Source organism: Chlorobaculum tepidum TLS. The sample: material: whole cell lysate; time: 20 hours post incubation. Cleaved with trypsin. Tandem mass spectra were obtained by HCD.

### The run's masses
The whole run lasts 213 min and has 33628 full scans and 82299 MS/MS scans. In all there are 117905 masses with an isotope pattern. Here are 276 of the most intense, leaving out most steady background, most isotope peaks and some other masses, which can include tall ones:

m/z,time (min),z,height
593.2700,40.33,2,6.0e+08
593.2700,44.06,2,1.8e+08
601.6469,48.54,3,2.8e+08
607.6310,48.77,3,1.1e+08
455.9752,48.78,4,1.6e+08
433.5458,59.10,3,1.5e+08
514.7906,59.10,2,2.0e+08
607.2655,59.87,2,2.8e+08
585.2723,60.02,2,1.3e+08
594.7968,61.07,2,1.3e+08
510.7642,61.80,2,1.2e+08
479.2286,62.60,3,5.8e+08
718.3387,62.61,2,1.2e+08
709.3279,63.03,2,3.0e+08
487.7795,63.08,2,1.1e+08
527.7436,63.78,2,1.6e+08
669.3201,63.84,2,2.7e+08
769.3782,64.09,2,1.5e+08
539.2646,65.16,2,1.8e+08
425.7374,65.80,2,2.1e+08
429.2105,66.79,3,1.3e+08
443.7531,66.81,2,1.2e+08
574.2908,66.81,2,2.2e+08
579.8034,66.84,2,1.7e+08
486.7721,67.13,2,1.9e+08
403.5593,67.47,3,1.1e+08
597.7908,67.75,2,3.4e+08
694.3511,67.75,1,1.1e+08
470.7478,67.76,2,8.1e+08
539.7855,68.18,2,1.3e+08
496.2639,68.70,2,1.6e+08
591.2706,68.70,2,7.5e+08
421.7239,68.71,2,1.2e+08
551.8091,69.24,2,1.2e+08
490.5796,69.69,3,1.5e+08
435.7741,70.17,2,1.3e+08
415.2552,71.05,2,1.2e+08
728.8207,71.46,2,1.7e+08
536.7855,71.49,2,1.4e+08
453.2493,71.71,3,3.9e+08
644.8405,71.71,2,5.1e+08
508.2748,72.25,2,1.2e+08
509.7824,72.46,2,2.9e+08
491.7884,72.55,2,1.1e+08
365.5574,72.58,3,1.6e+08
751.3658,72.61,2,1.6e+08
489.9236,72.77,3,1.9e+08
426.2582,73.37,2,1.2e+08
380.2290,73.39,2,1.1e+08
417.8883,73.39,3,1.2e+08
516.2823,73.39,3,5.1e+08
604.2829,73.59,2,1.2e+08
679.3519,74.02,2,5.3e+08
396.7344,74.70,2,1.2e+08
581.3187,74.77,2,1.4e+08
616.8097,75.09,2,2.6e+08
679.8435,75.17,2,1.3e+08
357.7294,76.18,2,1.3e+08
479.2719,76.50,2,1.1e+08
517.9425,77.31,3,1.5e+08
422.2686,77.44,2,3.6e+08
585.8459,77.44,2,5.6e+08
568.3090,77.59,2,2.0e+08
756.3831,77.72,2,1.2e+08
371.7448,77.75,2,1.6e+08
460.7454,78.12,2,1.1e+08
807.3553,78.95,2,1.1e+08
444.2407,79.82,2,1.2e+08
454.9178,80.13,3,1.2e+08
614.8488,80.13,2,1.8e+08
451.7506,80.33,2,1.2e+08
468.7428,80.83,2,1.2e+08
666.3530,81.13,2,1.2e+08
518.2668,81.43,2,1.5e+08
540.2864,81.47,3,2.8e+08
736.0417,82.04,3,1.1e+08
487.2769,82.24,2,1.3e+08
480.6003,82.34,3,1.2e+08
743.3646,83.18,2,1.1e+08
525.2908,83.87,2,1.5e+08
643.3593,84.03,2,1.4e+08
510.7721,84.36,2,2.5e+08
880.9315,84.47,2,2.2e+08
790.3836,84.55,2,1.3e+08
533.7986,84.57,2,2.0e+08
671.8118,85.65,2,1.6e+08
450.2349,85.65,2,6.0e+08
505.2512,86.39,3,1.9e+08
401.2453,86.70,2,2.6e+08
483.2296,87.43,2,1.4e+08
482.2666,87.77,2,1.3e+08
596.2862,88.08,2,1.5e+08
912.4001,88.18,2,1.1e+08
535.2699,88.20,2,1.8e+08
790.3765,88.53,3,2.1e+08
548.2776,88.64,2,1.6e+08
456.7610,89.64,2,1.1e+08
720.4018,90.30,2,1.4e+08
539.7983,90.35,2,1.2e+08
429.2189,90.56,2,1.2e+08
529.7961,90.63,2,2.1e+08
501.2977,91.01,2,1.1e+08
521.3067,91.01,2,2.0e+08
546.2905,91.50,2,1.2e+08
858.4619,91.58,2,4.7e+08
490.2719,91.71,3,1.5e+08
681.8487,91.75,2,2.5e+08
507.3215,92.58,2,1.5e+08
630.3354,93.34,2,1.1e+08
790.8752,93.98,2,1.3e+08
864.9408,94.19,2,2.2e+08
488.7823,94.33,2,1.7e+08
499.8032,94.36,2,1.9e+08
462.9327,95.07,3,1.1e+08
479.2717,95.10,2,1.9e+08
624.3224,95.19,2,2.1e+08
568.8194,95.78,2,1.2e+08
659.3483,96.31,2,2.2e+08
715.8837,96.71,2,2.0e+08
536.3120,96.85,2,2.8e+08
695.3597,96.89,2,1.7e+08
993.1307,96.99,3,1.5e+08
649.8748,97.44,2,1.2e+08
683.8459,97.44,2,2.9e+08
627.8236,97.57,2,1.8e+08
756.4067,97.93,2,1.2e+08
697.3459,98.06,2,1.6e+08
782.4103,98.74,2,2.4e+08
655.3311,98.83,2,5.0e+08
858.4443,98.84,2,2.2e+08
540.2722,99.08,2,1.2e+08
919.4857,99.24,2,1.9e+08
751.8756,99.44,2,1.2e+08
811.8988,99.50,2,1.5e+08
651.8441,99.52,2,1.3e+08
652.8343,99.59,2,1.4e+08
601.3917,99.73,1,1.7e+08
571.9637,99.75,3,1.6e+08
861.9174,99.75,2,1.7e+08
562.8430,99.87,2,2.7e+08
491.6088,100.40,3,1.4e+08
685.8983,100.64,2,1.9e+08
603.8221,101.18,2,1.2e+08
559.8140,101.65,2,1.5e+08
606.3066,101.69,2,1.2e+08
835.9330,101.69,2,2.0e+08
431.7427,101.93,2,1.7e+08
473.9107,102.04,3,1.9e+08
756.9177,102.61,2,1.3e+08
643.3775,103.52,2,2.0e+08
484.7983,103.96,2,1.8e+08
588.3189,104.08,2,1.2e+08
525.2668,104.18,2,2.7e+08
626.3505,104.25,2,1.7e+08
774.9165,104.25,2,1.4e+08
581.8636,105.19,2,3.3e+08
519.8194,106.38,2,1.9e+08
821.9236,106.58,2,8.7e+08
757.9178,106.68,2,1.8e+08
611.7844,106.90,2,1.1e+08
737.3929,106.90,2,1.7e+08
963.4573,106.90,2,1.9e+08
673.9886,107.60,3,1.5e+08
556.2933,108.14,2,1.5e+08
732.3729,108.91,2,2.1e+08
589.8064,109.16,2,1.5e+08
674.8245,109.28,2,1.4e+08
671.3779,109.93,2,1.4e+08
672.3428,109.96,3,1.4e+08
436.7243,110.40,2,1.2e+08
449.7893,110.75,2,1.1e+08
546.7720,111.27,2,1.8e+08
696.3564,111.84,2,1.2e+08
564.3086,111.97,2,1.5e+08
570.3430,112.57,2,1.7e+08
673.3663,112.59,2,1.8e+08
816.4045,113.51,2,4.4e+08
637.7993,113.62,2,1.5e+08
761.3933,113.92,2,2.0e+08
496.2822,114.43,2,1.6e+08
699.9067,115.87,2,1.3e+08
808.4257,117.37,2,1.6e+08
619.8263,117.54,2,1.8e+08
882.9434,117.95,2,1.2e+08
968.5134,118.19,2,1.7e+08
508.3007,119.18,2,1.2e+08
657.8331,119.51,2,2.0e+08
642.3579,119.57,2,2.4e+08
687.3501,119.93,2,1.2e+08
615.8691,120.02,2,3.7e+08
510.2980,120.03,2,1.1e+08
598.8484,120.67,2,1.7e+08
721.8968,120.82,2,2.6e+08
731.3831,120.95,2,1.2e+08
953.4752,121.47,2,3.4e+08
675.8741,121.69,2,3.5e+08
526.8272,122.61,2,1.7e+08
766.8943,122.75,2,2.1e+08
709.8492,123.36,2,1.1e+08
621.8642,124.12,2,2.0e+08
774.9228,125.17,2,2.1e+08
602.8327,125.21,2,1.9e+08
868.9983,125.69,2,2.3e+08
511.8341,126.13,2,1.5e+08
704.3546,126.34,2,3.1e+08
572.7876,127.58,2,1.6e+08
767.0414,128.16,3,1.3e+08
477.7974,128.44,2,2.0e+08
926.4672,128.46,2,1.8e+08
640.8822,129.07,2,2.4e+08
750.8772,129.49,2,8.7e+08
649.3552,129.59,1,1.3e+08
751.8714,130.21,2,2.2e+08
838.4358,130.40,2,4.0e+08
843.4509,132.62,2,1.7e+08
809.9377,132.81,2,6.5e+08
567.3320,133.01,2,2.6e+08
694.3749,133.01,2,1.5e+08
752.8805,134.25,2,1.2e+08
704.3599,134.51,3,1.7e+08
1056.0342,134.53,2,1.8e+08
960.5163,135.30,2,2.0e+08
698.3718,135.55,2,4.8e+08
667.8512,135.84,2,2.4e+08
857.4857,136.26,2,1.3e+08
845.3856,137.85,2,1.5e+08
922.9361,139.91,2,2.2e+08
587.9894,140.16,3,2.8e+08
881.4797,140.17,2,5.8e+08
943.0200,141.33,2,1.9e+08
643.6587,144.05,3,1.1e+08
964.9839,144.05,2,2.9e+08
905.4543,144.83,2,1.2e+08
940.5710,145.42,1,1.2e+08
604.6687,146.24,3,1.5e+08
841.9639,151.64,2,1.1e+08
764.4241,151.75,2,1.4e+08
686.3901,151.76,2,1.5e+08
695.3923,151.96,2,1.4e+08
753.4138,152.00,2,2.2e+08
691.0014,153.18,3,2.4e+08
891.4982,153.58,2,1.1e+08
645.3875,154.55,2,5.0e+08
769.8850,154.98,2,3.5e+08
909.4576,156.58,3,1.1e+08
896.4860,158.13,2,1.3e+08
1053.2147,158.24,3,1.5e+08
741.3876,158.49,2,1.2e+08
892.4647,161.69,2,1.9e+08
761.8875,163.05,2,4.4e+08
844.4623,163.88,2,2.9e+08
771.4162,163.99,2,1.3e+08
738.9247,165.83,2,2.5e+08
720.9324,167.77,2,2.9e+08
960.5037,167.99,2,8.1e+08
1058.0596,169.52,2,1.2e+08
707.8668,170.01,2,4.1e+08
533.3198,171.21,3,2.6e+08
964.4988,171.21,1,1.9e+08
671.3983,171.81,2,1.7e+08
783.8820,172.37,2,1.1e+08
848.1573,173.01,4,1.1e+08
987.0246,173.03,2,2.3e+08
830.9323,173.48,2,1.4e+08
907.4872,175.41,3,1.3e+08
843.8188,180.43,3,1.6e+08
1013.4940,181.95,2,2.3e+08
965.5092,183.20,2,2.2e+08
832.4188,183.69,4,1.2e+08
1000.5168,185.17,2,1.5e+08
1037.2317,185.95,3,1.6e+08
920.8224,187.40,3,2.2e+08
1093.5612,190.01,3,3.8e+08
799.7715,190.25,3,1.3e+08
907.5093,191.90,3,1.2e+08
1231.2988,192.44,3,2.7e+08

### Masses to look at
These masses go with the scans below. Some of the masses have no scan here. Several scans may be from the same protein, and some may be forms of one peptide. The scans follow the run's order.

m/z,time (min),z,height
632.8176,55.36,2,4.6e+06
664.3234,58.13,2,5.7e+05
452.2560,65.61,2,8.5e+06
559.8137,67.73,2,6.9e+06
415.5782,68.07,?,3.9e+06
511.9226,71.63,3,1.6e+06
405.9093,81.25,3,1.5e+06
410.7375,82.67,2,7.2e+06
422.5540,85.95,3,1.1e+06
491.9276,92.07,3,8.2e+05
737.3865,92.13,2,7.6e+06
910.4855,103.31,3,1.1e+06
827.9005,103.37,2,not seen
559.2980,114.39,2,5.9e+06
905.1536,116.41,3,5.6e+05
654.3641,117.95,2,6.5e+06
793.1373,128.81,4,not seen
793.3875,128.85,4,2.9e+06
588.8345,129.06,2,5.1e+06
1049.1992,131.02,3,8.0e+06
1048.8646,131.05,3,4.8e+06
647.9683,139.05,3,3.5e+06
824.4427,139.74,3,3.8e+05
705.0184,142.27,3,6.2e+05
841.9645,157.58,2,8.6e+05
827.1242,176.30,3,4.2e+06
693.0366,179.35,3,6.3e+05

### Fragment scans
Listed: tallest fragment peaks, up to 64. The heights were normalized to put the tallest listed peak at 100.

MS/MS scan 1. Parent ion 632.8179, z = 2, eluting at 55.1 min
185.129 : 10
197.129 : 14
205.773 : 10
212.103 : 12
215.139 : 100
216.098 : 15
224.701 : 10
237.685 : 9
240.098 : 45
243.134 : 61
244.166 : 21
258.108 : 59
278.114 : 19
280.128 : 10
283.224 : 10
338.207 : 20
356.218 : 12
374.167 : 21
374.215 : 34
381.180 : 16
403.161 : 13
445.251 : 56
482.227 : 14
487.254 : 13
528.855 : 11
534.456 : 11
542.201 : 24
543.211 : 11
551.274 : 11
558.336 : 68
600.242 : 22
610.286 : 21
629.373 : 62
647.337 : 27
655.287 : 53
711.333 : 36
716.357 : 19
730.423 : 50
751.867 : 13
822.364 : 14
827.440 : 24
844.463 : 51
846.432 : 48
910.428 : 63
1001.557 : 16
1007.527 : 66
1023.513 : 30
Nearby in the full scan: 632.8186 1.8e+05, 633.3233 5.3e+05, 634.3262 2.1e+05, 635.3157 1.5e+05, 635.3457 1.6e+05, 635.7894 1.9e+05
Rank 1: EQYNTALAAQR, firm, 99%
Annotated peaks: 374.215 [y(3)] | 445.251 [y(4)] | 558.336 [y(5)] | 629.373 [y(6)] | 730.423 [y(7)] | 844.463 [y(8)] | 1007.527 [y(9)] | 258.108 [b(2)] | 827.440 [y(8)-NH3] | 240.098 [b(2)-H2O] | 403.161 [b(3)-H2O]
Looks chimeric with: EIIAQTGATSM[Oxidation]K (2+), giving 243.134 [b(2)] | 356.218 [b(3)] | 381.180 [y(3)] | 482.227 [y(4)] | 610.286 [y(6)] | 711.333 [y(7)] | 910.428 [y(9)] | 1023.513 [y(10)]

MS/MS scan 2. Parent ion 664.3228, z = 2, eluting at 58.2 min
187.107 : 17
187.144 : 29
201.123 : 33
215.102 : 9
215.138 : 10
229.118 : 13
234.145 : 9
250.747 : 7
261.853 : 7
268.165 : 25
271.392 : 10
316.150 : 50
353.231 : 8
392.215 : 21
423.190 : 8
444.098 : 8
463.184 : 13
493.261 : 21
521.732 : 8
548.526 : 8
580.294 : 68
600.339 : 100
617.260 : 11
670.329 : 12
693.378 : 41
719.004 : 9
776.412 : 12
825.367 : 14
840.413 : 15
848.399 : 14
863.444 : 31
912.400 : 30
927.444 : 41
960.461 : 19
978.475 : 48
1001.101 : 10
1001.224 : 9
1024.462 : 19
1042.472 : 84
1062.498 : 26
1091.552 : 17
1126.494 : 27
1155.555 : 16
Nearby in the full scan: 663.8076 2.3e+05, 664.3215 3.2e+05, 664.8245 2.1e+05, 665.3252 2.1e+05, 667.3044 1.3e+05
Rank 1: ATIDSM[Oxidation]ISTGTSK, firm, 99%
Annotated peaks: 234.145 [y(2)] | 392.215 [y(4)] | 493.261 [y(5)] | 580.294 [y(6)] | 693.378 [y(7)] | 840.413 [y(8)] | 927.444 [y(9)] | 1042.472 [y(10)] | 1155.555 [y(11)] | 776.412 [y(8)-CH4SO] | 863.444 [y(9)-CH4SO] | 978.475 [y(10)-CH4SO] | 1024.462 [y(10)-H2O] | 1091.552 [y(11)-CH4SO] | 268.165 [b(3)-H2O] | 617.260 [b(6)-H2O] | 463.184 [int. IDSM[Oxidation]]
Looks chimeric with: TVDVSSVDTM[Oxidation]KE (2+), giving 201.123 [b(2)] | 316.150 [b(3)] | 423.190 [y(3)] | 825.367 [y(7)] | 912.400 [y(8)] | 1126.494 [y(10)]

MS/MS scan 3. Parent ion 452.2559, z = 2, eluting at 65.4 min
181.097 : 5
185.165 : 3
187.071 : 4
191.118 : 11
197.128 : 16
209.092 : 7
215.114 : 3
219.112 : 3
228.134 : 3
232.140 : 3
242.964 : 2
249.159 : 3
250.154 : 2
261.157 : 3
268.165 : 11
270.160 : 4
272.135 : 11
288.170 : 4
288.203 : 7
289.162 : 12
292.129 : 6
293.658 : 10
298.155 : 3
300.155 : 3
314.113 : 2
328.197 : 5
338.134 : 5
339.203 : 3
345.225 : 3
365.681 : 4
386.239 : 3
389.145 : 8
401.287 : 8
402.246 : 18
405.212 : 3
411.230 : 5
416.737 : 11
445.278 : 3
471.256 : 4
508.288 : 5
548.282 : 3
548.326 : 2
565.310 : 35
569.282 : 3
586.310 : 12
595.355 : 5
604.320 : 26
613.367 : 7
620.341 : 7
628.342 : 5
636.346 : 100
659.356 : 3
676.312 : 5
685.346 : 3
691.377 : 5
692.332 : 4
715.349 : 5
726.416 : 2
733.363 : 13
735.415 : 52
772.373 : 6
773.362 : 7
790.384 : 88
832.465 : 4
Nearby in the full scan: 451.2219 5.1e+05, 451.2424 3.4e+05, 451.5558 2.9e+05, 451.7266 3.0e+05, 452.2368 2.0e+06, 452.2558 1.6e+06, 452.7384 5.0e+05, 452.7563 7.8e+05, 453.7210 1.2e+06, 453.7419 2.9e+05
Rank 1: APVAGYIGR, firm, 99%
Annotated peaks: 232.140 [y(2)] | 345.225 [y(3)] | 508.288 [y(4)] | 565.310 [y(5)] | 636.346 [y(6)] | 735.415 [y(7)] | 832.465 [y(8)] | 416.737 [y(8)^2] | 268.165 [b(3)] | 339.203 [b(4)] | 215.114 [y(2)-NH3] | 328.197 [y(3)-NH3] | 548.282 [y(5)-NH3] | 250.154 [b(3)-H2O] | 228.134 [int. VAG] | 292.129 [int. AGY] | 405.212 [int. AGYI]

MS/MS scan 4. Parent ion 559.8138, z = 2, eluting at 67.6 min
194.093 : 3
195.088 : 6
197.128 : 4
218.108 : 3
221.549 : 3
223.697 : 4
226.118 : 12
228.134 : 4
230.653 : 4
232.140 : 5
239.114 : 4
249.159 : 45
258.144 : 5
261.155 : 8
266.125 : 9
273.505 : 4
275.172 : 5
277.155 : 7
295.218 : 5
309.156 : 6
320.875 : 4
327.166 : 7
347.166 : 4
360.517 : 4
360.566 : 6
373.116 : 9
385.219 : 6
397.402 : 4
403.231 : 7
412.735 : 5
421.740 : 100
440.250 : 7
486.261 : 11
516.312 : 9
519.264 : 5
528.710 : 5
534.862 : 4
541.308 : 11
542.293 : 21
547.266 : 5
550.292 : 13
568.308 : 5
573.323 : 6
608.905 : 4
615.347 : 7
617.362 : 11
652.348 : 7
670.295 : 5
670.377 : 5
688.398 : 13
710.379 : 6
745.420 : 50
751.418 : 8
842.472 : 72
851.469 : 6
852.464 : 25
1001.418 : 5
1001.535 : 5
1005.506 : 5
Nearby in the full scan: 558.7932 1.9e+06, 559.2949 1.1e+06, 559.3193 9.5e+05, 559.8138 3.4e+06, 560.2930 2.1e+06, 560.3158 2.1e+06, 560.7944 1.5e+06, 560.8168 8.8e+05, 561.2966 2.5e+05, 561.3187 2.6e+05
Rank 1: LYPGATLQQK, firm, 99%
Annotated peaks: 275.172 [y(2)] | 403.231 [y(3)] | 516.312 [y(4)] | 617.362 [y(5)] | 688.398 [y(6)] | 745.420 [y(7)] | 842.472 [y(8)] | 421.740 [y(8)^2] | 277.155 [b(2)] | 258.144 [y(2)-NH3] | 385.219 [y(3)-H2O] | 412.735 [y(8)-H2O^2] | 249.159 [a(2)] | 226.118 [int. PGA] | 327.166 [int. PGAT] | 440.250 [int. PGATL] | 568.308 [int. PGATLQ]

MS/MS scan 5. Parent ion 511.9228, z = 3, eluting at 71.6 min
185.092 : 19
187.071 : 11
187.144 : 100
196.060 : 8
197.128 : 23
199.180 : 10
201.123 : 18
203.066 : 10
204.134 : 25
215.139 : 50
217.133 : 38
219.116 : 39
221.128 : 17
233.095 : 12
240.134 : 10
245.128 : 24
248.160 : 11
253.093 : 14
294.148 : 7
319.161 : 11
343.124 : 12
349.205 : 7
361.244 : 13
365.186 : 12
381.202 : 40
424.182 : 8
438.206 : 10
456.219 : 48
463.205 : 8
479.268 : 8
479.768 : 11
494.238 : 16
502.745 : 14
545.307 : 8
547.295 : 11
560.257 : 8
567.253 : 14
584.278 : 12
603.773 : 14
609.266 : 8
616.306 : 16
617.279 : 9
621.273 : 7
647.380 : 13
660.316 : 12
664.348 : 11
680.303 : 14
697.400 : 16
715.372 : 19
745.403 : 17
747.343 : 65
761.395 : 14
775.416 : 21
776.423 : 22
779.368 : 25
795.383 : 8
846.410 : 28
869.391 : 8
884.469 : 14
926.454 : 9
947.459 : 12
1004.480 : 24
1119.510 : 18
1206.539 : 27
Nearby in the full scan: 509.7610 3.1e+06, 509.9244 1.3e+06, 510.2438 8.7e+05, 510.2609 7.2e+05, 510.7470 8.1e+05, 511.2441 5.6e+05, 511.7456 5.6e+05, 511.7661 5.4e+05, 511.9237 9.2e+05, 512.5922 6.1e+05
Rank 1: LTLSDGTVYQHDGK, firm, 99%
Annotated peaks: 204.134 [y(2)] | 319.161 [y(3)] | 456.219 [y(4)] | 584.278 [y(5)] | 747.343 [y(6)] | 846.410 [y(7)] | 947.459 [y(8)] | 1004.480 [y(9)] | 502.745 [y(9)^2] | 1119.510 [y(10)] | 560.257 [y(10)^2] | 1206.539 [y(11)] | 603.773 [y(11)^2] | 660.316 [y(12)^2] | 215.139 [b(2)] | 438.206 [y(4)-H2O] | 567.253 [y(5)-NH3] | 197.128 [b(2)-H2O] | 187.144 [a(2)] | 201.123 [int. LS] | 203.066 [int. SD] | 253.093 [int. HD]

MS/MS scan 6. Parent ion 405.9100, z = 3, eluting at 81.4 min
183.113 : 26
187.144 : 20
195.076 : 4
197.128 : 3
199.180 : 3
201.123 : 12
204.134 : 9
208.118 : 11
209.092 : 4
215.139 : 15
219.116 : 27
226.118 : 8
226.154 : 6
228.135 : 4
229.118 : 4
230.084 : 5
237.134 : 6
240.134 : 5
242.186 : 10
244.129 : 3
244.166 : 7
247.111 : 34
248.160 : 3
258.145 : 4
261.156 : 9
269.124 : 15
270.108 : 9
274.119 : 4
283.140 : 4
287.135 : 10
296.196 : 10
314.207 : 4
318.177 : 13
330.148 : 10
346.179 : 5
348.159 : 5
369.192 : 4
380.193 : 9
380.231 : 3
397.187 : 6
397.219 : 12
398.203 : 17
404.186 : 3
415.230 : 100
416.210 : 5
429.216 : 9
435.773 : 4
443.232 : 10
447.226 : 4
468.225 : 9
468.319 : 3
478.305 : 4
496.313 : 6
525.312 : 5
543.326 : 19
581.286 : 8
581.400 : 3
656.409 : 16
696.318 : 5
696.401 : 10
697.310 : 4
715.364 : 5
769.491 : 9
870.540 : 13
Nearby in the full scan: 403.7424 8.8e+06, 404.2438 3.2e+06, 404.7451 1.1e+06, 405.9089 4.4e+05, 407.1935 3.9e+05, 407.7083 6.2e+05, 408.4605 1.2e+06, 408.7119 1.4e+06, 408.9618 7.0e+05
Rank 1: VM[Oxidation]VTLLKPGNK, firm, 99%
Annotated peaks: 261.156 [y(2)] | 318.177 [y(3)] | 415.230 [y(4)] | 208.118 [y(4)^2] | 543.326 [y(5)] | 656.409 [y(6)] | 769.491 [y(7)] | 870.540 [y(8)] | 435.773 [y(8)^2] | 247.111 [b(2)] | 346.179 [b(3)] | 447.226 [b(4)] | 244.129 [y(2)-NH3] | 397.219 [y(4)-H2O] | 398.203 [y(4)-NH3] | 183.113 [b(2)-CH4SO] | 429.216 [b(4)-H2O] | 496.313 [b(5)-CH4SO] | 219.116 [a(2)] | 187.144 [int. TL-CO] | 197.128 [int. TL-H2O] | 201.123 [int. VT] | 215.139 [int. TL] | 226.154 [int. KP] | 242.186 [int. LK] | 269.124 [int. PGN] | 296.196 [int. VTL-H2O] | 314.207 [int. VTL] | 330.148 [int. M[Oxidation]VT-H2O] | 348.159 [int. M[Oxidation]VT]

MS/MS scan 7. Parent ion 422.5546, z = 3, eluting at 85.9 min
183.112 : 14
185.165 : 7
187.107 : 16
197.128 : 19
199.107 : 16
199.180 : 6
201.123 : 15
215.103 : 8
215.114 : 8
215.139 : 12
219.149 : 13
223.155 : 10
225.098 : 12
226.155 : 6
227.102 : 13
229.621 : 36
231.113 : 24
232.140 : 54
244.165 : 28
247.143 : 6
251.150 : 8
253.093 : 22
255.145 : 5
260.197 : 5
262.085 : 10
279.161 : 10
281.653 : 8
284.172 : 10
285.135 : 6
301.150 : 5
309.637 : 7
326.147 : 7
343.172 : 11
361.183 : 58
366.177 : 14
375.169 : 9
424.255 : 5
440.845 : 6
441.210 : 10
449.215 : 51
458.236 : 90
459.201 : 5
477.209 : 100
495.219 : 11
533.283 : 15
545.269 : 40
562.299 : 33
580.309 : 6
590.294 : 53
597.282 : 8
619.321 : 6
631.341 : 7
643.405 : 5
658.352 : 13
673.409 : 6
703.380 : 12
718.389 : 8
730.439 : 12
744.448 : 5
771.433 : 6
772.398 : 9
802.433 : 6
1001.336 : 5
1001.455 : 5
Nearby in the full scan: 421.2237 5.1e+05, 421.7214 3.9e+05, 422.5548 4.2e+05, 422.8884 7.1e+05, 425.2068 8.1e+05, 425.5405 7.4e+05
Rank 1: ELDHILSPEGR, firm, 99%
Annotated peaks: 232.140 [y(2)] | 361.183 [y(3)] | 458.236 [y(4)] | 229.621 [y(4)^2] | 545.269 [y(5)] | 658.352 [y(6)] | 771.433 [y(7)] | 495.219 [b(4)] | 215.114 [y(2)-NH3] | 343.172 [y(3)-H2O] | 441.210 [y(4)-NH3] | 477.209 [b(4)-H2O] | 590.294 [b(5)-H2O] | 703.380 [b(6)-H2O] | 215.139 [a(2)] | 183.112 [int. LS-H2O] | 199.107 [int. PE-CO] | 201.123 [int. LS] | 223.155 [int. HI-CO] | 225.098 [int. DH-CO] | 227.102 [int. PE] | 251.150 [int. HI] | 253.093 [int. DH] | 366.177 [int. LDH]

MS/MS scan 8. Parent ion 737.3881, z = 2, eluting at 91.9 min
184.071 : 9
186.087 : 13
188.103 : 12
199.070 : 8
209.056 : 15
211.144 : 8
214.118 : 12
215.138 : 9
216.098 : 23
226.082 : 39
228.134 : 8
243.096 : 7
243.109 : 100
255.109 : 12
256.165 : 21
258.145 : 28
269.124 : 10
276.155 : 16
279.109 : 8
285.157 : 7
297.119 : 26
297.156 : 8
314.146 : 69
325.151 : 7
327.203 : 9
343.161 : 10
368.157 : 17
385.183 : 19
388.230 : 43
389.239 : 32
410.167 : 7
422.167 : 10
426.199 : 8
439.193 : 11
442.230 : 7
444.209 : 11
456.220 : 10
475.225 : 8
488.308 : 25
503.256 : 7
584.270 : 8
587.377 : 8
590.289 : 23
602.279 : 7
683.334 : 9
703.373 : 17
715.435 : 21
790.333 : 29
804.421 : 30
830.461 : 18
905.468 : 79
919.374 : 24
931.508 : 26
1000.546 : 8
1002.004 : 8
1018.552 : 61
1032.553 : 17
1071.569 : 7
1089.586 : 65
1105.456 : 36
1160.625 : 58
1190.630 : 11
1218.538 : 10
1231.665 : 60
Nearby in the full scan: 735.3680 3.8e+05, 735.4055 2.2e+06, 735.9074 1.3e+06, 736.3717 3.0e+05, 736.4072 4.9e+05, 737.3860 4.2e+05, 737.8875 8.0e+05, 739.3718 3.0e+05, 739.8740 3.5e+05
Rank 1: NQAAALTTLSDVNR, firm, 99%
Annotated peaks: 388.230 [y(3)] | 503.256 [y(4)] | 590.289 [y(5)] | 703.373 [y(6)] | 804.421 [y(7)] | 905.468 [y(8)] | 1018.552 [y(9)] | 1089.586 [y(10)] | 1160.625 [y(11)] | 1231.665 [y(12)] | 243.109 [b(2)] | 314.146 [b(3)] | 385.183 [b(4)] | 456.220 [b(5)] | 1000.546 [y(9)-H2O] | 1071.569 [y(10)-H2O] | 226.082 [b(2)-NH3] | 297.119 [b(3)-NH3] | 368.157 [b(4)-NH3] | 439.193 [b(5)-NH3] | 214.118 [int. VN] | 215.138 [int. LT] | 256.165 [int. AAL] | 327.203 [int. AAAL]

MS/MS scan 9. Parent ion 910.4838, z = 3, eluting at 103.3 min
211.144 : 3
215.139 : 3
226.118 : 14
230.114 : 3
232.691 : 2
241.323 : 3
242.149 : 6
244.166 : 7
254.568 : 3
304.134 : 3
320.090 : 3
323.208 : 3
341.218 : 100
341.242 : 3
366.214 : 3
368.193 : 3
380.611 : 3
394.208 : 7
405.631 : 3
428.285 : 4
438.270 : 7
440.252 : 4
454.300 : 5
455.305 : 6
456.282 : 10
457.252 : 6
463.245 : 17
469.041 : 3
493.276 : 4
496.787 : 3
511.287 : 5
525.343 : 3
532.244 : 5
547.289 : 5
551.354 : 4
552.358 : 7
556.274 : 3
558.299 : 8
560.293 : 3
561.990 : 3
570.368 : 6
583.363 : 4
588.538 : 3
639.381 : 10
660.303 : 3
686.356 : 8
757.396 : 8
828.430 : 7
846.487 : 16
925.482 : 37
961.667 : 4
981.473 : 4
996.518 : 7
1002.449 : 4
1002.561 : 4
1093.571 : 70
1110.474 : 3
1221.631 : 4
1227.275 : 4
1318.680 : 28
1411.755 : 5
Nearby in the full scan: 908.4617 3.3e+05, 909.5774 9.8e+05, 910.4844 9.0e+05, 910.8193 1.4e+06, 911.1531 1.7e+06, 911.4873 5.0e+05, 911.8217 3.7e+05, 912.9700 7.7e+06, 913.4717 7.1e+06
Rank 1: LQDGM[Oxidation]VIKPLSAAAPGAPAPAAQTPNAR, good, 90%
Annotated peaks: 457.252 [y(4)] | 558.299 [y(5)] | 686.356 [y(6)] | 757.396 [y(7)] | 828.430 [y(8)] | 925.482 [y(9)] | 463.245 [y(9)^2] | 996.518 [y(10)] | 1093.571 [y(11)] | 547.289 [y(11)^2] | 1221.631 [y(13)] | 1318.680 [y(14)] | 242.149 [b(2)] | 660.303 [b(6)] | 1411.755 [b(14)] | 211.144 [int. PL] | 226.118 [int. APG] | 230.114 [int. QT] | 304.134 [int. GM[Oxidation]V] | 320.090 [int. DGM[Oxidation]] | 368.193 [int. PAAQ] | 394.208 [int. PGAPA] | 440.252 [int. PLSAA] | 511.287 [int. PLSAAA]

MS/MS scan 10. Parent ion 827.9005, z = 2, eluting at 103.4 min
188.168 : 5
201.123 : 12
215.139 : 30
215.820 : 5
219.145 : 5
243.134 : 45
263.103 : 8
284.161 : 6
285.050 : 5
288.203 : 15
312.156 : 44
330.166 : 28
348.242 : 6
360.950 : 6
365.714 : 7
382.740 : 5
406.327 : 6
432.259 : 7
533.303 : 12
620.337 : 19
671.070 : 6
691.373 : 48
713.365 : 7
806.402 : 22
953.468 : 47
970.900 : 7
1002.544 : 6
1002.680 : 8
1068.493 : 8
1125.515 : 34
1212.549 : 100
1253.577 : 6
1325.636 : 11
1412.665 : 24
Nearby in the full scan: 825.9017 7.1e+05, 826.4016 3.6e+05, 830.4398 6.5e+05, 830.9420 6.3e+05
Rank 1: LESISGDFDASTGSIR, firm, 99%
Annotated peaks: 288.203 [y(2)] | 432.259 [y(4)] | 533.303 [y(5)] | 620.337 [y(6)] | 691.373 [y(7)] | 806.402 [y(8)] | 953.468 [y(9)] | 1068.493 [y(10)] | 1125.515 [y(11)] | 1212.549 [y(12)] | 1325.636 [y(13)] | 1412.665 [y(14)] | 243.134 [b(2)] | 330.166 [b(3)] | 312.156 [b(3)-H2O] | 215.139 [a(2)] | 201.123 [int. SI] | 263.103 [int. DF]

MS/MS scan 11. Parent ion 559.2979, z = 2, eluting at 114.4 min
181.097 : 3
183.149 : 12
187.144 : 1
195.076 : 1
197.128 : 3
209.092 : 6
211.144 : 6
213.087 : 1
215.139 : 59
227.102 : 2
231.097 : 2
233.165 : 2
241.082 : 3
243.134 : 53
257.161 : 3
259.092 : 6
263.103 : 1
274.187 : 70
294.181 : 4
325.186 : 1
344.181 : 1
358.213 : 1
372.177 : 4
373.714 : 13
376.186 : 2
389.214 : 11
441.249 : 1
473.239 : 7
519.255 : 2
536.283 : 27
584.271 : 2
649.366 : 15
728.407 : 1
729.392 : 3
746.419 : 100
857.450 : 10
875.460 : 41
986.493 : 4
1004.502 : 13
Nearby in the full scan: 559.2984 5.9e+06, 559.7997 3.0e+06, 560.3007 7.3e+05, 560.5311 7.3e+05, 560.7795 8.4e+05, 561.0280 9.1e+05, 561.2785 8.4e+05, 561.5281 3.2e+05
Rank 1: LEEPIFDVR, firm, 99%
Annotated peaks: 274.187 [y(2)] | 389.214 [y(3)] | 536.283 [y(4)] | 649.366 [y(5)] | 325.186 [y(5)^2] | 746.419 [y(6)] | 373.714 [y(6)^2] | 875.460 [y(7)] | 1004.502 [y(8)] | 243.134 [b(2)] | 372.177 [b(3)] | 257.161 [y(2)-NH3] | 519.255 [y(4)-NH3] | 728.407 [y(6)-H2O] | 857.450 [y(7)-H2O] | 986.493 [y(8)-H2O] | 215.139 [a(2)] | 344.181 [a(3)] | 183.149 [int. PI-CO] | 209.092 [int. EP-H2O] | 211.144 [int. PI] | 227.102 [int. EP] | 231.097 [int. EE-CO] | 241.082 [int. EE-H2O] | 259.092 [int. EE] | 263.103 [int. FD] | 358.213 [int. PIF] | 376.186 [int. IFD] | 473.239 [int. PIFD]

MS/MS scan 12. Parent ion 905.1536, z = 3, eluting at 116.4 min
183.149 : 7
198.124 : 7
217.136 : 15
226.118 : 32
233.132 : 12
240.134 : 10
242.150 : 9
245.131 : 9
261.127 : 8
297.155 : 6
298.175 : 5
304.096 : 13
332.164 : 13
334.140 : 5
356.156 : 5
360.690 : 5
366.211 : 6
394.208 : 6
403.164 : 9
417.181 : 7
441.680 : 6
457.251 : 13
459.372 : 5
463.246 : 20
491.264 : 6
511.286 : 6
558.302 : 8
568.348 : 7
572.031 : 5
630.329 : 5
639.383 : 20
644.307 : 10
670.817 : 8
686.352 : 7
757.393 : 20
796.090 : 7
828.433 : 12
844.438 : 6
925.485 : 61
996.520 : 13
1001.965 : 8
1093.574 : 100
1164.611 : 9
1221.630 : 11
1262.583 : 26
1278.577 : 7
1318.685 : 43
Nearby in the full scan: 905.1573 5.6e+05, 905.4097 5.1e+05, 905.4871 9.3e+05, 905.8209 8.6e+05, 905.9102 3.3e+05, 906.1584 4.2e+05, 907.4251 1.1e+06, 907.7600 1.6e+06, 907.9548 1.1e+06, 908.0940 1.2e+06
Relative to scan 9, this peptide measures about 15.99 Da lighter. Shared peaks include that scan's y(6), y(8), y(9), y(9)^2, y(10), y(11), y(13) and y(14). Shifted by that mass: scan 9's b(6) to 644.307.
Rank 1: LQDGMVIKPLSAAAPGAPAPAAQTPNAR, good, 90%
Annotated peaks: 457.251 [y(4)] | 558.302 [y(5)] | 686.352 [y(6)] | 828.433 [y(8)] | 925.485 [y(9)] | 463.246 [y(9)^2] | 996.520 [y(10)] | 1093.574 [y(11)] | 1164.611 [y(12)] | 1221.630 [y(13)] | 1318.685 [y(14)] | 242.150 [b(2)] | 644.307 [b(6)] | 757.393 [b(7)] | 226.118 [int. APG] | 240.134 [int. AAP] | 297.155 [int. AAPG] | 298.175 [int. PLS] | 304.096 [int. DGM] | 394.208 [int. PGAPA] | 403.164 [int. DGMV] | 491.264 [int. PGAPAP] | 511.286 [int. PLSAAA]

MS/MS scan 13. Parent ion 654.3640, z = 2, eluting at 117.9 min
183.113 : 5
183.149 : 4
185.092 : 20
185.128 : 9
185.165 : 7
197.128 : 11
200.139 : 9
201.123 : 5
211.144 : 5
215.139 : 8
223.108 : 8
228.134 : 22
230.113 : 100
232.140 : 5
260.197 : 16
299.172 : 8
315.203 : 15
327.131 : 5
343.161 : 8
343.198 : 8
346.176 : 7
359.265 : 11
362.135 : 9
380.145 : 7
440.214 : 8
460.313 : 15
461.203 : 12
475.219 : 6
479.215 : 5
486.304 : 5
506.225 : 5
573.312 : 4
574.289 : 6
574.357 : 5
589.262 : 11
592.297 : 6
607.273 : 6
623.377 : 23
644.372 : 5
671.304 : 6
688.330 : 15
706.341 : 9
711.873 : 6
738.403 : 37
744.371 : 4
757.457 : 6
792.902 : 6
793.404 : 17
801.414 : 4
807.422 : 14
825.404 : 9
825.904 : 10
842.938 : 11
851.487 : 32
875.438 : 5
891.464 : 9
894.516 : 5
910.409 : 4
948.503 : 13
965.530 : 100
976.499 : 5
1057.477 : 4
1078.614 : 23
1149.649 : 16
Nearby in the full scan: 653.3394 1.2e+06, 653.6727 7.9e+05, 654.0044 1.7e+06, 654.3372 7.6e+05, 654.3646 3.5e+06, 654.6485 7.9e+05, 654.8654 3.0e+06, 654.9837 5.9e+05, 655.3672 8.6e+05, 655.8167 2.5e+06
Rank 1: SAAINLDYTVIK, firm, 99%
Annotated peaks: 260.197 [y(2)] | 359.265 [y(3)] | 460.313 [y(4)] | 623.377 [y(5)] | 738.403 [y(6)] | 851.487 [y(7)] | 965.530 [y(8)] | 1078.614 [y(9)] | 1149.649 [y(10)] | 230.113 [b(3)] | 343.198 [b(4)] | 948.503 [y(8)-NH3] | 440.214 [b(5)-NH3] | 315.203 [a(4)] | 183.113 [int. TV-H2O] | 185.128 [int. AI] | 200.139 [int. IN-CO] | 201.123 [int. TV] | 228.134 [int. IN] | 299.172 [int. AIN] | 343.161 [int. NLD] | 362.135 [int. DYT-H2O] | 380.145 [int. DYT] | 479.215 [int. DYTV] | 506.225 [int. NLDY]

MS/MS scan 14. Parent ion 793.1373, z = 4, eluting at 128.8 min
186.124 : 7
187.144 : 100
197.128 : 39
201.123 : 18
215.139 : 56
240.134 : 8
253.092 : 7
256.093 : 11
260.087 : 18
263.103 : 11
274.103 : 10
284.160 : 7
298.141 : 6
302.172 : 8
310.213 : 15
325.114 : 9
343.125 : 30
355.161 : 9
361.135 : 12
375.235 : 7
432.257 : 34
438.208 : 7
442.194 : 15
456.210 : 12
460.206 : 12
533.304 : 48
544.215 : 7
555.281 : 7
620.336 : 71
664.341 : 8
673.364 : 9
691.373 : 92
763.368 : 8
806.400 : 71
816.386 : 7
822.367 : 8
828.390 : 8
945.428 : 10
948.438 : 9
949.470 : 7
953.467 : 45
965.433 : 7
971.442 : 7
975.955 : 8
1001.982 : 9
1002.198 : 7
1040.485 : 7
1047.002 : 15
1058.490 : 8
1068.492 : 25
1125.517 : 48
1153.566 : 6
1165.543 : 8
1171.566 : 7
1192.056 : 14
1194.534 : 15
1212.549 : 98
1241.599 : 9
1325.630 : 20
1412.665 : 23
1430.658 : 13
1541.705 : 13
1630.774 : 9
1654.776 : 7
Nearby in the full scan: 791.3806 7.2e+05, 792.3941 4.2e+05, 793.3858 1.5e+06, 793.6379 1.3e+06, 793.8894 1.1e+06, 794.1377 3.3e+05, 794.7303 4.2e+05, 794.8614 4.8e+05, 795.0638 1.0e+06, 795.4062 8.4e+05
Against scan 10, the neutral mass is about 1514.73 Da heavier. Shared peaks include that scan's y(7), y(8), y(9), y(10), y(11), y(12), y(13) and y(14).
Rank 1: LTLSDGTVYQHDGKLESISGDFDASTGSIR, firm, 99%
Annotated peaks: 375.235 [y(3)] | 432.257 [y(4)] | 533.304 [y(5)] | 620.336 [y(6)] | 691.373 [y(7)] | 806.400 [y(8)] | 953.467 [y(9)] | 1068.492 [y(10)] | 1125.517 [y(11)] | 1212.549 [y(12)] | 1325.630 [y(13)] | 1412.665 [y(14)] | 1541.705 [y(15)] | 1192.056 [y(22)^2] | 1241.599 [y(23)^2] | 215.139 [b(2)] | 673.364 [y(7)-H2O] | 1194.534 [y(12)-H2O] | 197.128 [b(2)-H2O] | 310.213 [b(3)-H2O] | 187.144 [a(2)] | 186.124 [int. GK] | 201.123 [int. LS] | 253.092 [int. HD] | 256.093 [int. DGT-H2O] | 260.087 [int. SDG] | 263.103 [int. DF] | 274.103 [int. DGT] | 284.160 [int. TLS-H2O] | 302.172 [int. TLS] | 361.135 [int. SDGT] | 438.208 [int. HDGK] | 544.215 [int. YQHD]

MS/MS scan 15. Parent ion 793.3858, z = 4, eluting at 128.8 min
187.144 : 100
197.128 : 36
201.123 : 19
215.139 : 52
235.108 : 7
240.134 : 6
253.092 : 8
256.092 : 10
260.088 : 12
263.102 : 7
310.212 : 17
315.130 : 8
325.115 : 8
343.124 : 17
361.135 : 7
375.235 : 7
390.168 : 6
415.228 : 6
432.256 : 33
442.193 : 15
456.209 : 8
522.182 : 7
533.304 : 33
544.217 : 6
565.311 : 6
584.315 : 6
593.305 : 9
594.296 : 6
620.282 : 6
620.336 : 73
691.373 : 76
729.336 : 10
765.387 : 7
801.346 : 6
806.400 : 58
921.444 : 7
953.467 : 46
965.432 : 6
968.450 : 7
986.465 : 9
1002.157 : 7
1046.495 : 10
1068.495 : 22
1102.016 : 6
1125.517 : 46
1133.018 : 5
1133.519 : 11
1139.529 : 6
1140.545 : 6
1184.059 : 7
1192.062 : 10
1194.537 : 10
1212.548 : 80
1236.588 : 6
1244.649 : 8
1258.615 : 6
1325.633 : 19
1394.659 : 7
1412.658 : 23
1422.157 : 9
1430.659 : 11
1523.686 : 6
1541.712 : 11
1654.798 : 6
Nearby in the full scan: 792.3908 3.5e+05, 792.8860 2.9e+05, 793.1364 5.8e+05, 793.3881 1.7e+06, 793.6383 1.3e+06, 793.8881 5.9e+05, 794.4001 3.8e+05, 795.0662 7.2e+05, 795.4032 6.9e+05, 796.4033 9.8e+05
Rank 1: LTLSDGTVYQHDGKLESISGDFDASTGSIR with an M+1 precursor, good, 95%
Annotated peaks: 375.235 [y(3)] | 432.256 [y(4)] | 533.304 [y(5)] | 620.336 [y(6)] | 691.373 [y(7)] | 806.400 [y(8)] | 953.467 [y(9)] | 1068.495 [y(10)] | 1125.517 [y(11)] | 1212.548 [y(12)] | 1325.633 [y(13)] | 1412.658 [y(14)] | 1541.712 [y(15)] | 1654.798 [y(16)] | 1046.495 [y(20)^2] | 1192.062 [y(22)^2] | 215.139 [b(2)] | 415.228 [y(4)-NH3] | 1194.537 [y(12)-H2O] | 1394.659 [y(14)-H2O] | 1523.686 [y(15)-H2O] | 1102.016 [y(21)-NH3^2] | 197.128 [b(2)-H2O] | 310.212 [b(3)-H2O] | 187.144 [a(2)] | 201.123 [int. LS] | 235.108 [int. DF-CO] | 253.092 [int. HD] | 260.088 [int. SDG] | 263.102 [int. DF] | 361.135 [int. SDGT] | 544.217 [int. YQHD]

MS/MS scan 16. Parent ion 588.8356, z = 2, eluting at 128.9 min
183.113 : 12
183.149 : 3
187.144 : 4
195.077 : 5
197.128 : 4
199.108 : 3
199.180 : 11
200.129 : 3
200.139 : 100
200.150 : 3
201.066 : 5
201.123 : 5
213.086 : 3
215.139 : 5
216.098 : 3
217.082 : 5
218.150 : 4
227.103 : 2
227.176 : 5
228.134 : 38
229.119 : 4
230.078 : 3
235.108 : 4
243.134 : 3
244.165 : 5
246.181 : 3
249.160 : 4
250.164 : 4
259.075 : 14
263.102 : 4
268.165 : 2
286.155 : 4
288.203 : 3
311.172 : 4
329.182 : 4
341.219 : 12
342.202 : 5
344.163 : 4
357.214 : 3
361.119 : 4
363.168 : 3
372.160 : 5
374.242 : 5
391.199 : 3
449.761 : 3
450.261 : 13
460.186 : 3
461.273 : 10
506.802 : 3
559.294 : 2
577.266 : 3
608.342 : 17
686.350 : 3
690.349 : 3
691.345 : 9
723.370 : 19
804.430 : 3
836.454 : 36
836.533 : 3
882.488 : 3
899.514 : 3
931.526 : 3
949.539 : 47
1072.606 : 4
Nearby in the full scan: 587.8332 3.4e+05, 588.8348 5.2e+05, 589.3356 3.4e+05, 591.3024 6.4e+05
Rank 1: NIIIDFSQVK, firm, 99%
Annotated peaks: 246.181 [y(2)] | 374.242 [y(3)] | 461.273 [y(4)] | 608.342 [y(5)] | 723.370 [y(6)] | 836.454 [y(7)] | 949.539 [y(8)] | 228.134 [b(2)] | 341.219 [b(3)] | 357.214 [y(3)-NH3] | 931.526 [y(8)-H2O] | 200.139 [a(2)] | 199.180 [int. II-CO] | 201.123 [int. ID-CO] | 216.098 [int. SQ] | 227.176 [int. II] | 229.119 [int. ID] | 235.108 [int. FS] | 263.102 [int. DF] | 342.202 [int. IID] | 363.168 [int. FSQ]

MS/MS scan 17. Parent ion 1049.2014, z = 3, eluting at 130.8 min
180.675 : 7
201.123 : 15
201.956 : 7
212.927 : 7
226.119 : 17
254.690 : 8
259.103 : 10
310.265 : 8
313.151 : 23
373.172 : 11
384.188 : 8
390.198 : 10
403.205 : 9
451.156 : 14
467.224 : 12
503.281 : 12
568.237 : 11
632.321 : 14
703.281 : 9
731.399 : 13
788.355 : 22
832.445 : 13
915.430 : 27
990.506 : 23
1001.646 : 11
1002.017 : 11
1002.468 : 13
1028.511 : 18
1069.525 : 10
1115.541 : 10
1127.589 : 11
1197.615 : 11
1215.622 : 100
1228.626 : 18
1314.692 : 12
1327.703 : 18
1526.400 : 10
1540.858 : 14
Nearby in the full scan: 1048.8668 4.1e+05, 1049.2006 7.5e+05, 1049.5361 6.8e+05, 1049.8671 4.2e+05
Rank 1: SGNSGTVSLSSNYNHVILVPQSATVELQDK with an M+1 precursor, good, 85%
Annotated peaks: 390.198 [y(3)] | 503.281 [y(4)] | 632.321 [y(5)] | 731.399 [y(6)] | 832.445 [y(7)] | 990.506 [y(9)] | 1215.622 [y(11)] | 1314.692 [y(12)] | 1540.858 [y(14)] | 259.103 [b(3)] | 373.172 [y(3)-NH3] | 1197.615 [y(11)-H2O] | 1069.525 [b(21)-NH3^2] | 201.123 [int. TV] | 226.119 [int. PQ] | 313.151 [int. PQS] | 384.188 [int. PQSA]

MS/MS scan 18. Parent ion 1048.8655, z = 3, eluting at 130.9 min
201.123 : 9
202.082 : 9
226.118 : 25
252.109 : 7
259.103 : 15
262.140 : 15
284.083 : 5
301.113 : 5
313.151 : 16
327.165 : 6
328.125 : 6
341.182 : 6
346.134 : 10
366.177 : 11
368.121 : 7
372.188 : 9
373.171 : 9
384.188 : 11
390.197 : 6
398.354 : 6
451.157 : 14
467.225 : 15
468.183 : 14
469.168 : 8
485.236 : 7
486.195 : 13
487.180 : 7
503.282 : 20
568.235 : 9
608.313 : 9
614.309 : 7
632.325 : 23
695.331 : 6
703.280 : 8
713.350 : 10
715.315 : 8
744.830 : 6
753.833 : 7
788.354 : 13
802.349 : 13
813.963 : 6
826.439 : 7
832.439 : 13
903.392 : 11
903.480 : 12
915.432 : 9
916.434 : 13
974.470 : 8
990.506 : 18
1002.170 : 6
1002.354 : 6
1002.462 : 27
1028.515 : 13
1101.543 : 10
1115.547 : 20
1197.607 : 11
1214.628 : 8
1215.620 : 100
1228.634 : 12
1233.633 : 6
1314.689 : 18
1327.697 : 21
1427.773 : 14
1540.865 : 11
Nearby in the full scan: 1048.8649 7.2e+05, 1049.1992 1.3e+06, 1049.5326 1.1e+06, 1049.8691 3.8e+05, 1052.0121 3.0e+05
Rank 1: SGNSGTVSLSSNYNHVILVPQSATVELQDK, good, 90%
Annotated peaks: 262.140 [y(2)] | 390.197 [y(3)] | 503.282 [y(4)] | 632.325 [y(5)] | 832.439 [y(7)] | 903.480 [y(8)] | 990.506 [y(9)] | 1215.620 [y(11)] | 608.313 [y(11)^2] | 1314.689 [y(12)] | 1427.773 [y(13)] | 1540.865 [y(14)] | 259.103 [b(3)] | 346.134 [b(4)] | 372.188 [y(3)-H2O] | 373.171 [y(3)-NH3] | 614.309 [y(5)-H2O] | 1101.543 [y(10)-NH3] | 1197.607 [y(11)-H2O] | 328.125 [b(4)-H2O] | 486.195 [b(6)-H2O] | 487.180 [b(6)-NH3] | 201.123 [int. TV] | 202.082 [int. NS] | 226.118 [int. PQ] | 252.109 [int. NH] | 313.151 [int. PQS] | 384.188 [int. PQSA] | 485.236 [int. PQSAT]

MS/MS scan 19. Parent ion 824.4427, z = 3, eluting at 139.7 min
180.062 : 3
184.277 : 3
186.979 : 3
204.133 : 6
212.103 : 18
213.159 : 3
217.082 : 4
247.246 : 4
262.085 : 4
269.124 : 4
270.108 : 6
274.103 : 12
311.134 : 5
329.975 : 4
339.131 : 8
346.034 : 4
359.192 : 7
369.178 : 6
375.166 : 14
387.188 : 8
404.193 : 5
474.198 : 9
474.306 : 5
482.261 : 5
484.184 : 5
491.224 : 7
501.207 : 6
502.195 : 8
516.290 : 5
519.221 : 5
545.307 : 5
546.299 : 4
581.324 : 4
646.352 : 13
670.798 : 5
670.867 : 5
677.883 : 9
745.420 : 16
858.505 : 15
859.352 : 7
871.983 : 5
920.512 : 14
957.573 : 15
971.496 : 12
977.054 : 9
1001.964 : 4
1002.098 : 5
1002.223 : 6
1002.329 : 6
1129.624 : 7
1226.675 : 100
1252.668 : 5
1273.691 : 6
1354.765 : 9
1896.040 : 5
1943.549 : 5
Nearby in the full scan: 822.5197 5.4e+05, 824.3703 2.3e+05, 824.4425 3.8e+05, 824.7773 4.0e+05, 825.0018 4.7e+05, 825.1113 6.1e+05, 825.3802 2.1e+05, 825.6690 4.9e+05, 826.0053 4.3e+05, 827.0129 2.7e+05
Rank 1: SGPNYIVSEGLKPGDVIVTAGIER, good, 90%
Annotated peaks: 545.307 [y(5)] | 646.352 [y(6)] | 745.420 [y(7)] | 858.505 [y(8)] | 957.573 [y(9)] | 1129.624 [y(11)] | 1226.675 [y(12)] | 1354.765 [y(13)] | 677.883 [y(13)^2] | 920.512 [y(18)^2] | 977.054 [y(19)^2] | 519.221 [b(5)] | 339.131 [b(4)-NH3] | 501.207 [b(5)-H2O] | 502.195 [b(5)-NH3] | 491.224 [a(5)] | 212.103 [int. PN] | 213.159 [int. IV] | 217.082 [int. SE] | 269.124 [int. GPN] | 270.108 [int. PGD] | 274.103 [int. SEG] | 369.178 [int. PGDV] | 375.166 [int. PNY] | 387.188 [int. SEGL] | 482.261 [int. PGDVI]

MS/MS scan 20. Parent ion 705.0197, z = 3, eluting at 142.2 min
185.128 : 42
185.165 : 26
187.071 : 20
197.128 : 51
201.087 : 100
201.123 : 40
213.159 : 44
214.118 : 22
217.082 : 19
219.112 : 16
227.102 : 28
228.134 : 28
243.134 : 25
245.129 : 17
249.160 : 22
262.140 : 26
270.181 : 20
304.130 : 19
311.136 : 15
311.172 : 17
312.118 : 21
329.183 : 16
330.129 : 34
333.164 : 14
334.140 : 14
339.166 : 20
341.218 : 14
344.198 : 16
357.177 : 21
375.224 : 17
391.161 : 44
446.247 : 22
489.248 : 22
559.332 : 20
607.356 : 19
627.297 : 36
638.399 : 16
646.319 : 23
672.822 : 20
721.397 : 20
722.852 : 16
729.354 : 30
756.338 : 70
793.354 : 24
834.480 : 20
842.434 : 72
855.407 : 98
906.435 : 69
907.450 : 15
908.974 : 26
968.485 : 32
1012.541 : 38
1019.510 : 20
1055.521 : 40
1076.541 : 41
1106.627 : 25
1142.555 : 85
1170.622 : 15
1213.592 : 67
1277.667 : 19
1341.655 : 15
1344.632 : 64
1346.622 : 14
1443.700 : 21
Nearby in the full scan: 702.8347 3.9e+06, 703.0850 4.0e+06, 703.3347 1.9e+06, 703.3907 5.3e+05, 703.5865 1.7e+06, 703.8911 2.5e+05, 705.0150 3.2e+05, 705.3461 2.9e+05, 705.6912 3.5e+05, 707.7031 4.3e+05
Rank 1: AEEAGVLVMASSIVESNNHR, firm, 99%
Annotated peaks: 627.297 [y(5)] | 756.338 [y(6)] | 855.407 [y(7)] | 968.485 [y(8)] | 1055.521 [y(9)] | 1142.555 [y(10)] | 1213.592 [y(11)] | 1344.632 [y(12)] | 672.822 [y(12)^2] | 1443.700 [y(13)] | 201.087 [b(2)] | 330.129 [b(3)] | 312.118 [b(3)-H2O] | 228.134 [int. AGV] | 270.181 [int. GVL] | 341.218 [int. AGVL] | 344.198 [int. LVM] | 357.177 [int. EAGV]

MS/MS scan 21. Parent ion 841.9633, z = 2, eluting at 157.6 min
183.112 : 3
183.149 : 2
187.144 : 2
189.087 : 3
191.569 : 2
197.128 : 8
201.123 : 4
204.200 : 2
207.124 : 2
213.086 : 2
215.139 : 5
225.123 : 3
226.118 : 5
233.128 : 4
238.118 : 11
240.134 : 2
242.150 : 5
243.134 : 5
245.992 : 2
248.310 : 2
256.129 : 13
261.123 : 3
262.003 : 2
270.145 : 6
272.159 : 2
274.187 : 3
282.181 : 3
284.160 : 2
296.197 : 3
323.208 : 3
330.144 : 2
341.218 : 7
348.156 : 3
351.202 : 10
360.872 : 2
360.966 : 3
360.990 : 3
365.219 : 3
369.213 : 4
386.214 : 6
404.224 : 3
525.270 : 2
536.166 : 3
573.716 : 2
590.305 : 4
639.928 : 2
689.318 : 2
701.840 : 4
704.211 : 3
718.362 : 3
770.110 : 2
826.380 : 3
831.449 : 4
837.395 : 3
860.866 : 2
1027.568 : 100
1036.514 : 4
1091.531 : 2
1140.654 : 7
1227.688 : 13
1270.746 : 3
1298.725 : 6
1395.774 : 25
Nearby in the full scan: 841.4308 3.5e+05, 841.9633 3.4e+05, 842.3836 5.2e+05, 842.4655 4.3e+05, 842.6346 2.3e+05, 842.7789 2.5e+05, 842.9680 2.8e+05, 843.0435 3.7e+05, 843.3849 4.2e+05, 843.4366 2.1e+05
Rank 1: STVPASIPVLQWAASR, firm, 99%
Annotated peaks: 404.224 [y(4)] | 590.305 [y(5)] | 718.362 [y(6)] | 831.449 [y(7)] | 1027.568 [y(9)] | 1140.654 [y(10)] | 1227.688 [y(11)] | 1298.725 [y(12)] | 1395.774 [y(13)] | 189.087 [b(2)] | 386.214 [y(4)-H2O] | 270.145 [b(3)-H2O] | 525.270 [b(6)-H2O] | 183.112 [int. TV-H2O] | 197.128 [int. VP] | 201.123 [int. TV] | 238.118 [int. PAS-H2O] | 242.150 [int. LQ] | 256.129 [int. PAS] | 272.159 [int. ASI] | 341.218 [int. VLQ] | 369.213 [int. TVPA]

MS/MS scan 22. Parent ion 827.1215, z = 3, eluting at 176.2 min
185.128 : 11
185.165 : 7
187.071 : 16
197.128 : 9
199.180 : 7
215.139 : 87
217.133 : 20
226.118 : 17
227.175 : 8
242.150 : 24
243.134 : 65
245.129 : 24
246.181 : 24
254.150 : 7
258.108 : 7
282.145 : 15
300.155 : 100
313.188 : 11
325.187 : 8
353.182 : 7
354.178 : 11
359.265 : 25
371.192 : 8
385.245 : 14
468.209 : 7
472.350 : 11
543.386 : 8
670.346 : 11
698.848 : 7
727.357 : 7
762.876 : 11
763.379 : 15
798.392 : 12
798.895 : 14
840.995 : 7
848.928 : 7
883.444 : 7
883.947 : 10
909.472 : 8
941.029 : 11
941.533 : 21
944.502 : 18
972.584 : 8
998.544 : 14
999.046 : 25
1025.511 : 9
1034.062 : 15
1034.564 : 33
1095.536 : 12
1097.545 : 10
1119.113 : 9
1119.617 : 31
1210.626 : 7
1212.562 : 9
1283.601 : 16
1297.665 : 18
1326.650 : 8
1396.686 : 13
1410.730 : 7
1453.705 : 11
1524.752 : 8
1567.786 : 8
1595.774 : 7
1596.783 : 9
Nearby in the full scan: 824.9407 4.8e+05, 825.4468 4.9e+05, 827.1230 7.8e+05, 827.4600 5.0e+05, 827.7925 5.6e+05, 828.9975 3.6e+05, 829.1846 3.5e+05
Rank 1: LEGLADAEIRPQVDGMLQAILVK, firm, 99%
Annotated peaks: 246.181 [y(2)] | 359.265 [y(3)] | 472.350 [y(4)] | 543.386 [y(5)] | 972.584 [y(9)] | 840.995 [y(15)^2] | 941.029 [y(17)^2] | 998.544 [y(18)^2] | 1034.062 [y(19)^2] | 1119.113 [y(21)^2] | 243.134 [b(2)] | 300.155 [b(3)] | 670.346 [b(7)] | 282.145 [b(3)-H2O] | 215.139 [a(2)] | 185.128 [int. LA] | 187.071 [int. EG] | 199.180 [int. IL-CO] | 226.118 [int. PQ] | 227.175 [int. IL] | 242.150 [int. LQ] | 258.108 [int. ADA] | 313.188 [int. LQA] | 325.187 [int. PQV] | 371.192 [int. EGLA] | 941.533 [y(17)^2+i] | 999.046 [y(18)^2+i] | 1034.564 [y(19)^2+i]

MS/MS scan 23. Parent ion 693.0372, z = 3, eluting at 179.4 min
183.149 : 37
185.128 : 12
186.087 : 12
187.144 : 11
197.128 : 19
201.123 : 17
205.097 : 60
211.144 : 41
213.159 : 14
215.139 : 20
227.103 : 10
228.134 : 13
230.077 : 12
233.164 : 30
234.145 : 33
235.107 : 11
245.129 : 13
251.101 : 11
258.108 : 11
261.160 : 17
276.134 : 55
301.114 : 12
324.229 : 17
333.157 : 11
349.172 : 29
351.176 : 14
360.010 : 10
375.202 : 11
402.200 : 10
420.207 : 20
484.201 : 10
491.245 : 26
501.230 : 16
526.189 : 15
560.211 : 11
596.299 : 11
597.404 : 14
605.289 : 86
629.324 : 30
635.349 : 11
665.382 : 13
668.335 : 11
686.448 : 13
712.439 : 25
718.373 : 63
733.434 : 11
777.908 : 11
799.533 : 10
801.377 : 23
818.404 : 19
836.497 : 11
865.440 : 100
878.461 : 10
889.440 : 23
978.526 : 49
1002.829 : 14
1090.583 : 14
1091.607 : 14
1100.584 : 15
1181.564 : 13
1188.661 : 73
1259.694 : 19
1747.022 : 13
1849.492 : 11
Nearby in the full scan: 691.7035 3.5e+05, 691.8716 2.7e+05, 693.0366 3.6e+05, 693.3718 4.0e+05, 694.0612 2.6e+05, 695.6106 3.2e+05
Rank 1: GFALTDNVAPLIFLNAADSK, firm, 99%
Annotated peaks: 234.145 [y(2)] | 349.172 [y(3)] | 420.207 [y(4)] | 491.245 [y(5)] | 718.373 [y(7)] | 865.440 [y(8)] | 978.526 [y(9)] | 1091.607 [y(10)] | 1188.661 [y(11)] | 1259.694 [y(12)] | 205.097 [b(2)] | 276.134 [b(3)] | 605.289 [b(6)] | 818.404 [b(8)] | 889.440 [b(9)] | 402.200 [y(4)-H2O] | 351.176 [y(7)-NH3^2] | 801.377 [b(8)-NH3] | 183.149 [int. PL-CO] | 185.128 [int. AL] | 186.087 [int. NA] | 187.144 [int. LT-CO] | 197.128 [int. LT-H2O] | 211.144 [int. PL] | 215.139 [int. LT] | 228.134 [int. LN] | 230.077 [int. DN] | 233.164 [int. IF-CO] | 258.108 [int. AAD] | 261.160 [int. IF] | 324.229 [int. PLI] | 375.202 [int. FLN]

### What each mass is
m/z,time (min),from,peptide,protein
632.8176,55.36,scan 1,EQYNTALAAQR,"Multidrug resistance protein, AcrA/AcrE family (Q8KCW9)"
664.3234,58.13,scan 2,ATIDSM[Oxidation]ISTGTSK,"Anti-anti-sigma factor, putative (Q8KDS3)"
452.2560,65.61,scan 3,APVAGYIGR,"Multidrug resistance protein, AcrA/AcrE family (Q8KCW9)"
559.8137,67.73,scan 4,LYPGATLQQK,"Multidrug resistance protein, AcrA/AcrE family (Q8KCW9)"
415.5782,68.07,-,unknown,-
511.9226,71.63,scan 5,LTLSDGTVYQHDGK,"Multidrug resistance protein, AcrA/AcrE family (Q8KCW9)"
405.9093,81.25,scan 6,VM[Oxidation]VTLLKPGNK,"Multidrug resistance protein, AcrA/AcrE family (Q8KCW9)"
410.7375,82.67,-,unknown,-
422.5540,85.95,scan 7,ELDHILSPEGR,IrrE N-terminal-like domain-containing protein (Q8KAB3)
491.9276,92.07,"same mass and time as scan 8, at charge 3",NQAAALTTLSDVNR,"Multidrug resistance protein, AcrA/AcrE family (Q8KCW9)"
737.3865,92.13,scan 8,NQAAALTTLSDVNR,"Multidrug resistance protein, AcrA/AcrE family (Q8KCW9)"
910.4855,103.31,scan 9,LQDGM[Oxidation]VIKPLSAAAPGAPAPAAQTPNAR,"Multidrug resistance protein, AcrA/AcrE family (Q8KCW9)"
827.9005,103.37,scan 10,LESISGDFDASTGSIR,"Multidrug resistance protein, AcrA/AcrE family (Q8KCW9)"
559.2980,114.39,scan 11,LEEPIFDVR,"Anti-anti-sigma factor, putative (Q8KDS3)"
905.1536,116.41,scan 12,LQDGMVIKPLSAAAPGAPAPAAQTPNAR,"Multidrug resistance protein, AcrA/AcrE family (Q8KCW9)"
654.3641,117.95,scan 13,SAAINLDYTVIK,"Multidrug resistance protein, AcrA/AcrE family (Q8KCW9)"
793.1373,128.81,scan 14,LTLSDGTVYQHDGKLESISGDFDASTGSIR,"Multidrug resistance protein, AcrA/AcrE family (Q8KCW9)"
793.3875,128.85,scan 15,LTLSDGTVYQHDGKLESISGDFDASTGSIR with an M+1 precursor,"Multidrug resistance protein, AcrA/AcrE family (Q8KCW9)"
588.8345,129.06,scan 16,NIIIDFSQVK,"Anti-anti-sigma factor, putative (Q8KDS3)"
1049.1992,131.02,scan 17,SGNSGTVSLSSNYNHVILVPQSATVELQDK with an M+1 precursor,"Multidrug resistance protein, AcrA/AcrE family (Q8KCW9)"
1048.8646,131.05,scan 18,SGNSGTVSLSSNYNHVILVPQSATVELQDK,"Multidrug resistance protein, AcrA/AcrE family (Q8KCW9)"
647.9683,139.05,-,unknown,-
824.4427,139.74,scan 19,SGPNYIVSEGLKPGDVIVTAGIER,"Multidrug resistance protein, AcrA/AcrE family (Q8KCW9)"
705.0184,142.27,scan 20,AEEAGVLVMASSIVESNNHR,IrrE N-terminal-like domain-containing protein (Q8KAB3)
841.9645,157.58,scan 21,STVPASIPVLQWAASR,IrrE N-terminal-like domain-containing protein (Q8KAB3)
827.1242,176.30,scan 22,LEGLADAEIRPQVDGMLQAILVK,"Multidrug resistance protein, AcrA/AcrE family (Q8KCW9)"
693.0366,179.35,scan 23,GFALTDNVAPLIFLNAADSK,IrrE N-terminal-like domain-containing protein (Q8KAB3)

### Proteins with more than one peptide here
- Scans 1, 3, 4, 5, 6, 8, 9, 10, 12, 13, 14, 15, 17, 18, 19 and 22: 13 peptides of Multidrug resistance protein, AcrA/AcrE family (CT1288, Q8KCW9). These scans cover residues 63-85, 106-116, 169-189, 201-214, 232-241, 250-279, 293-333 and 345-396 of its 396 residues.
- Scans 2, 11 and 16: 3 peptides of Anti-anti-sigma factor, putative (CT0972, Q8KDS3). These scans cover residues 16-24 and 31-53 of its 206 residues.
- Scans 7, 20, 21 and 23: 4 peptides of IrrE N-terminal-like domain-containing protein (CT2253, Q8KAB3). These scans cover residues 2-17, 164-183, 192-211 and 316-326 of its 386 residues.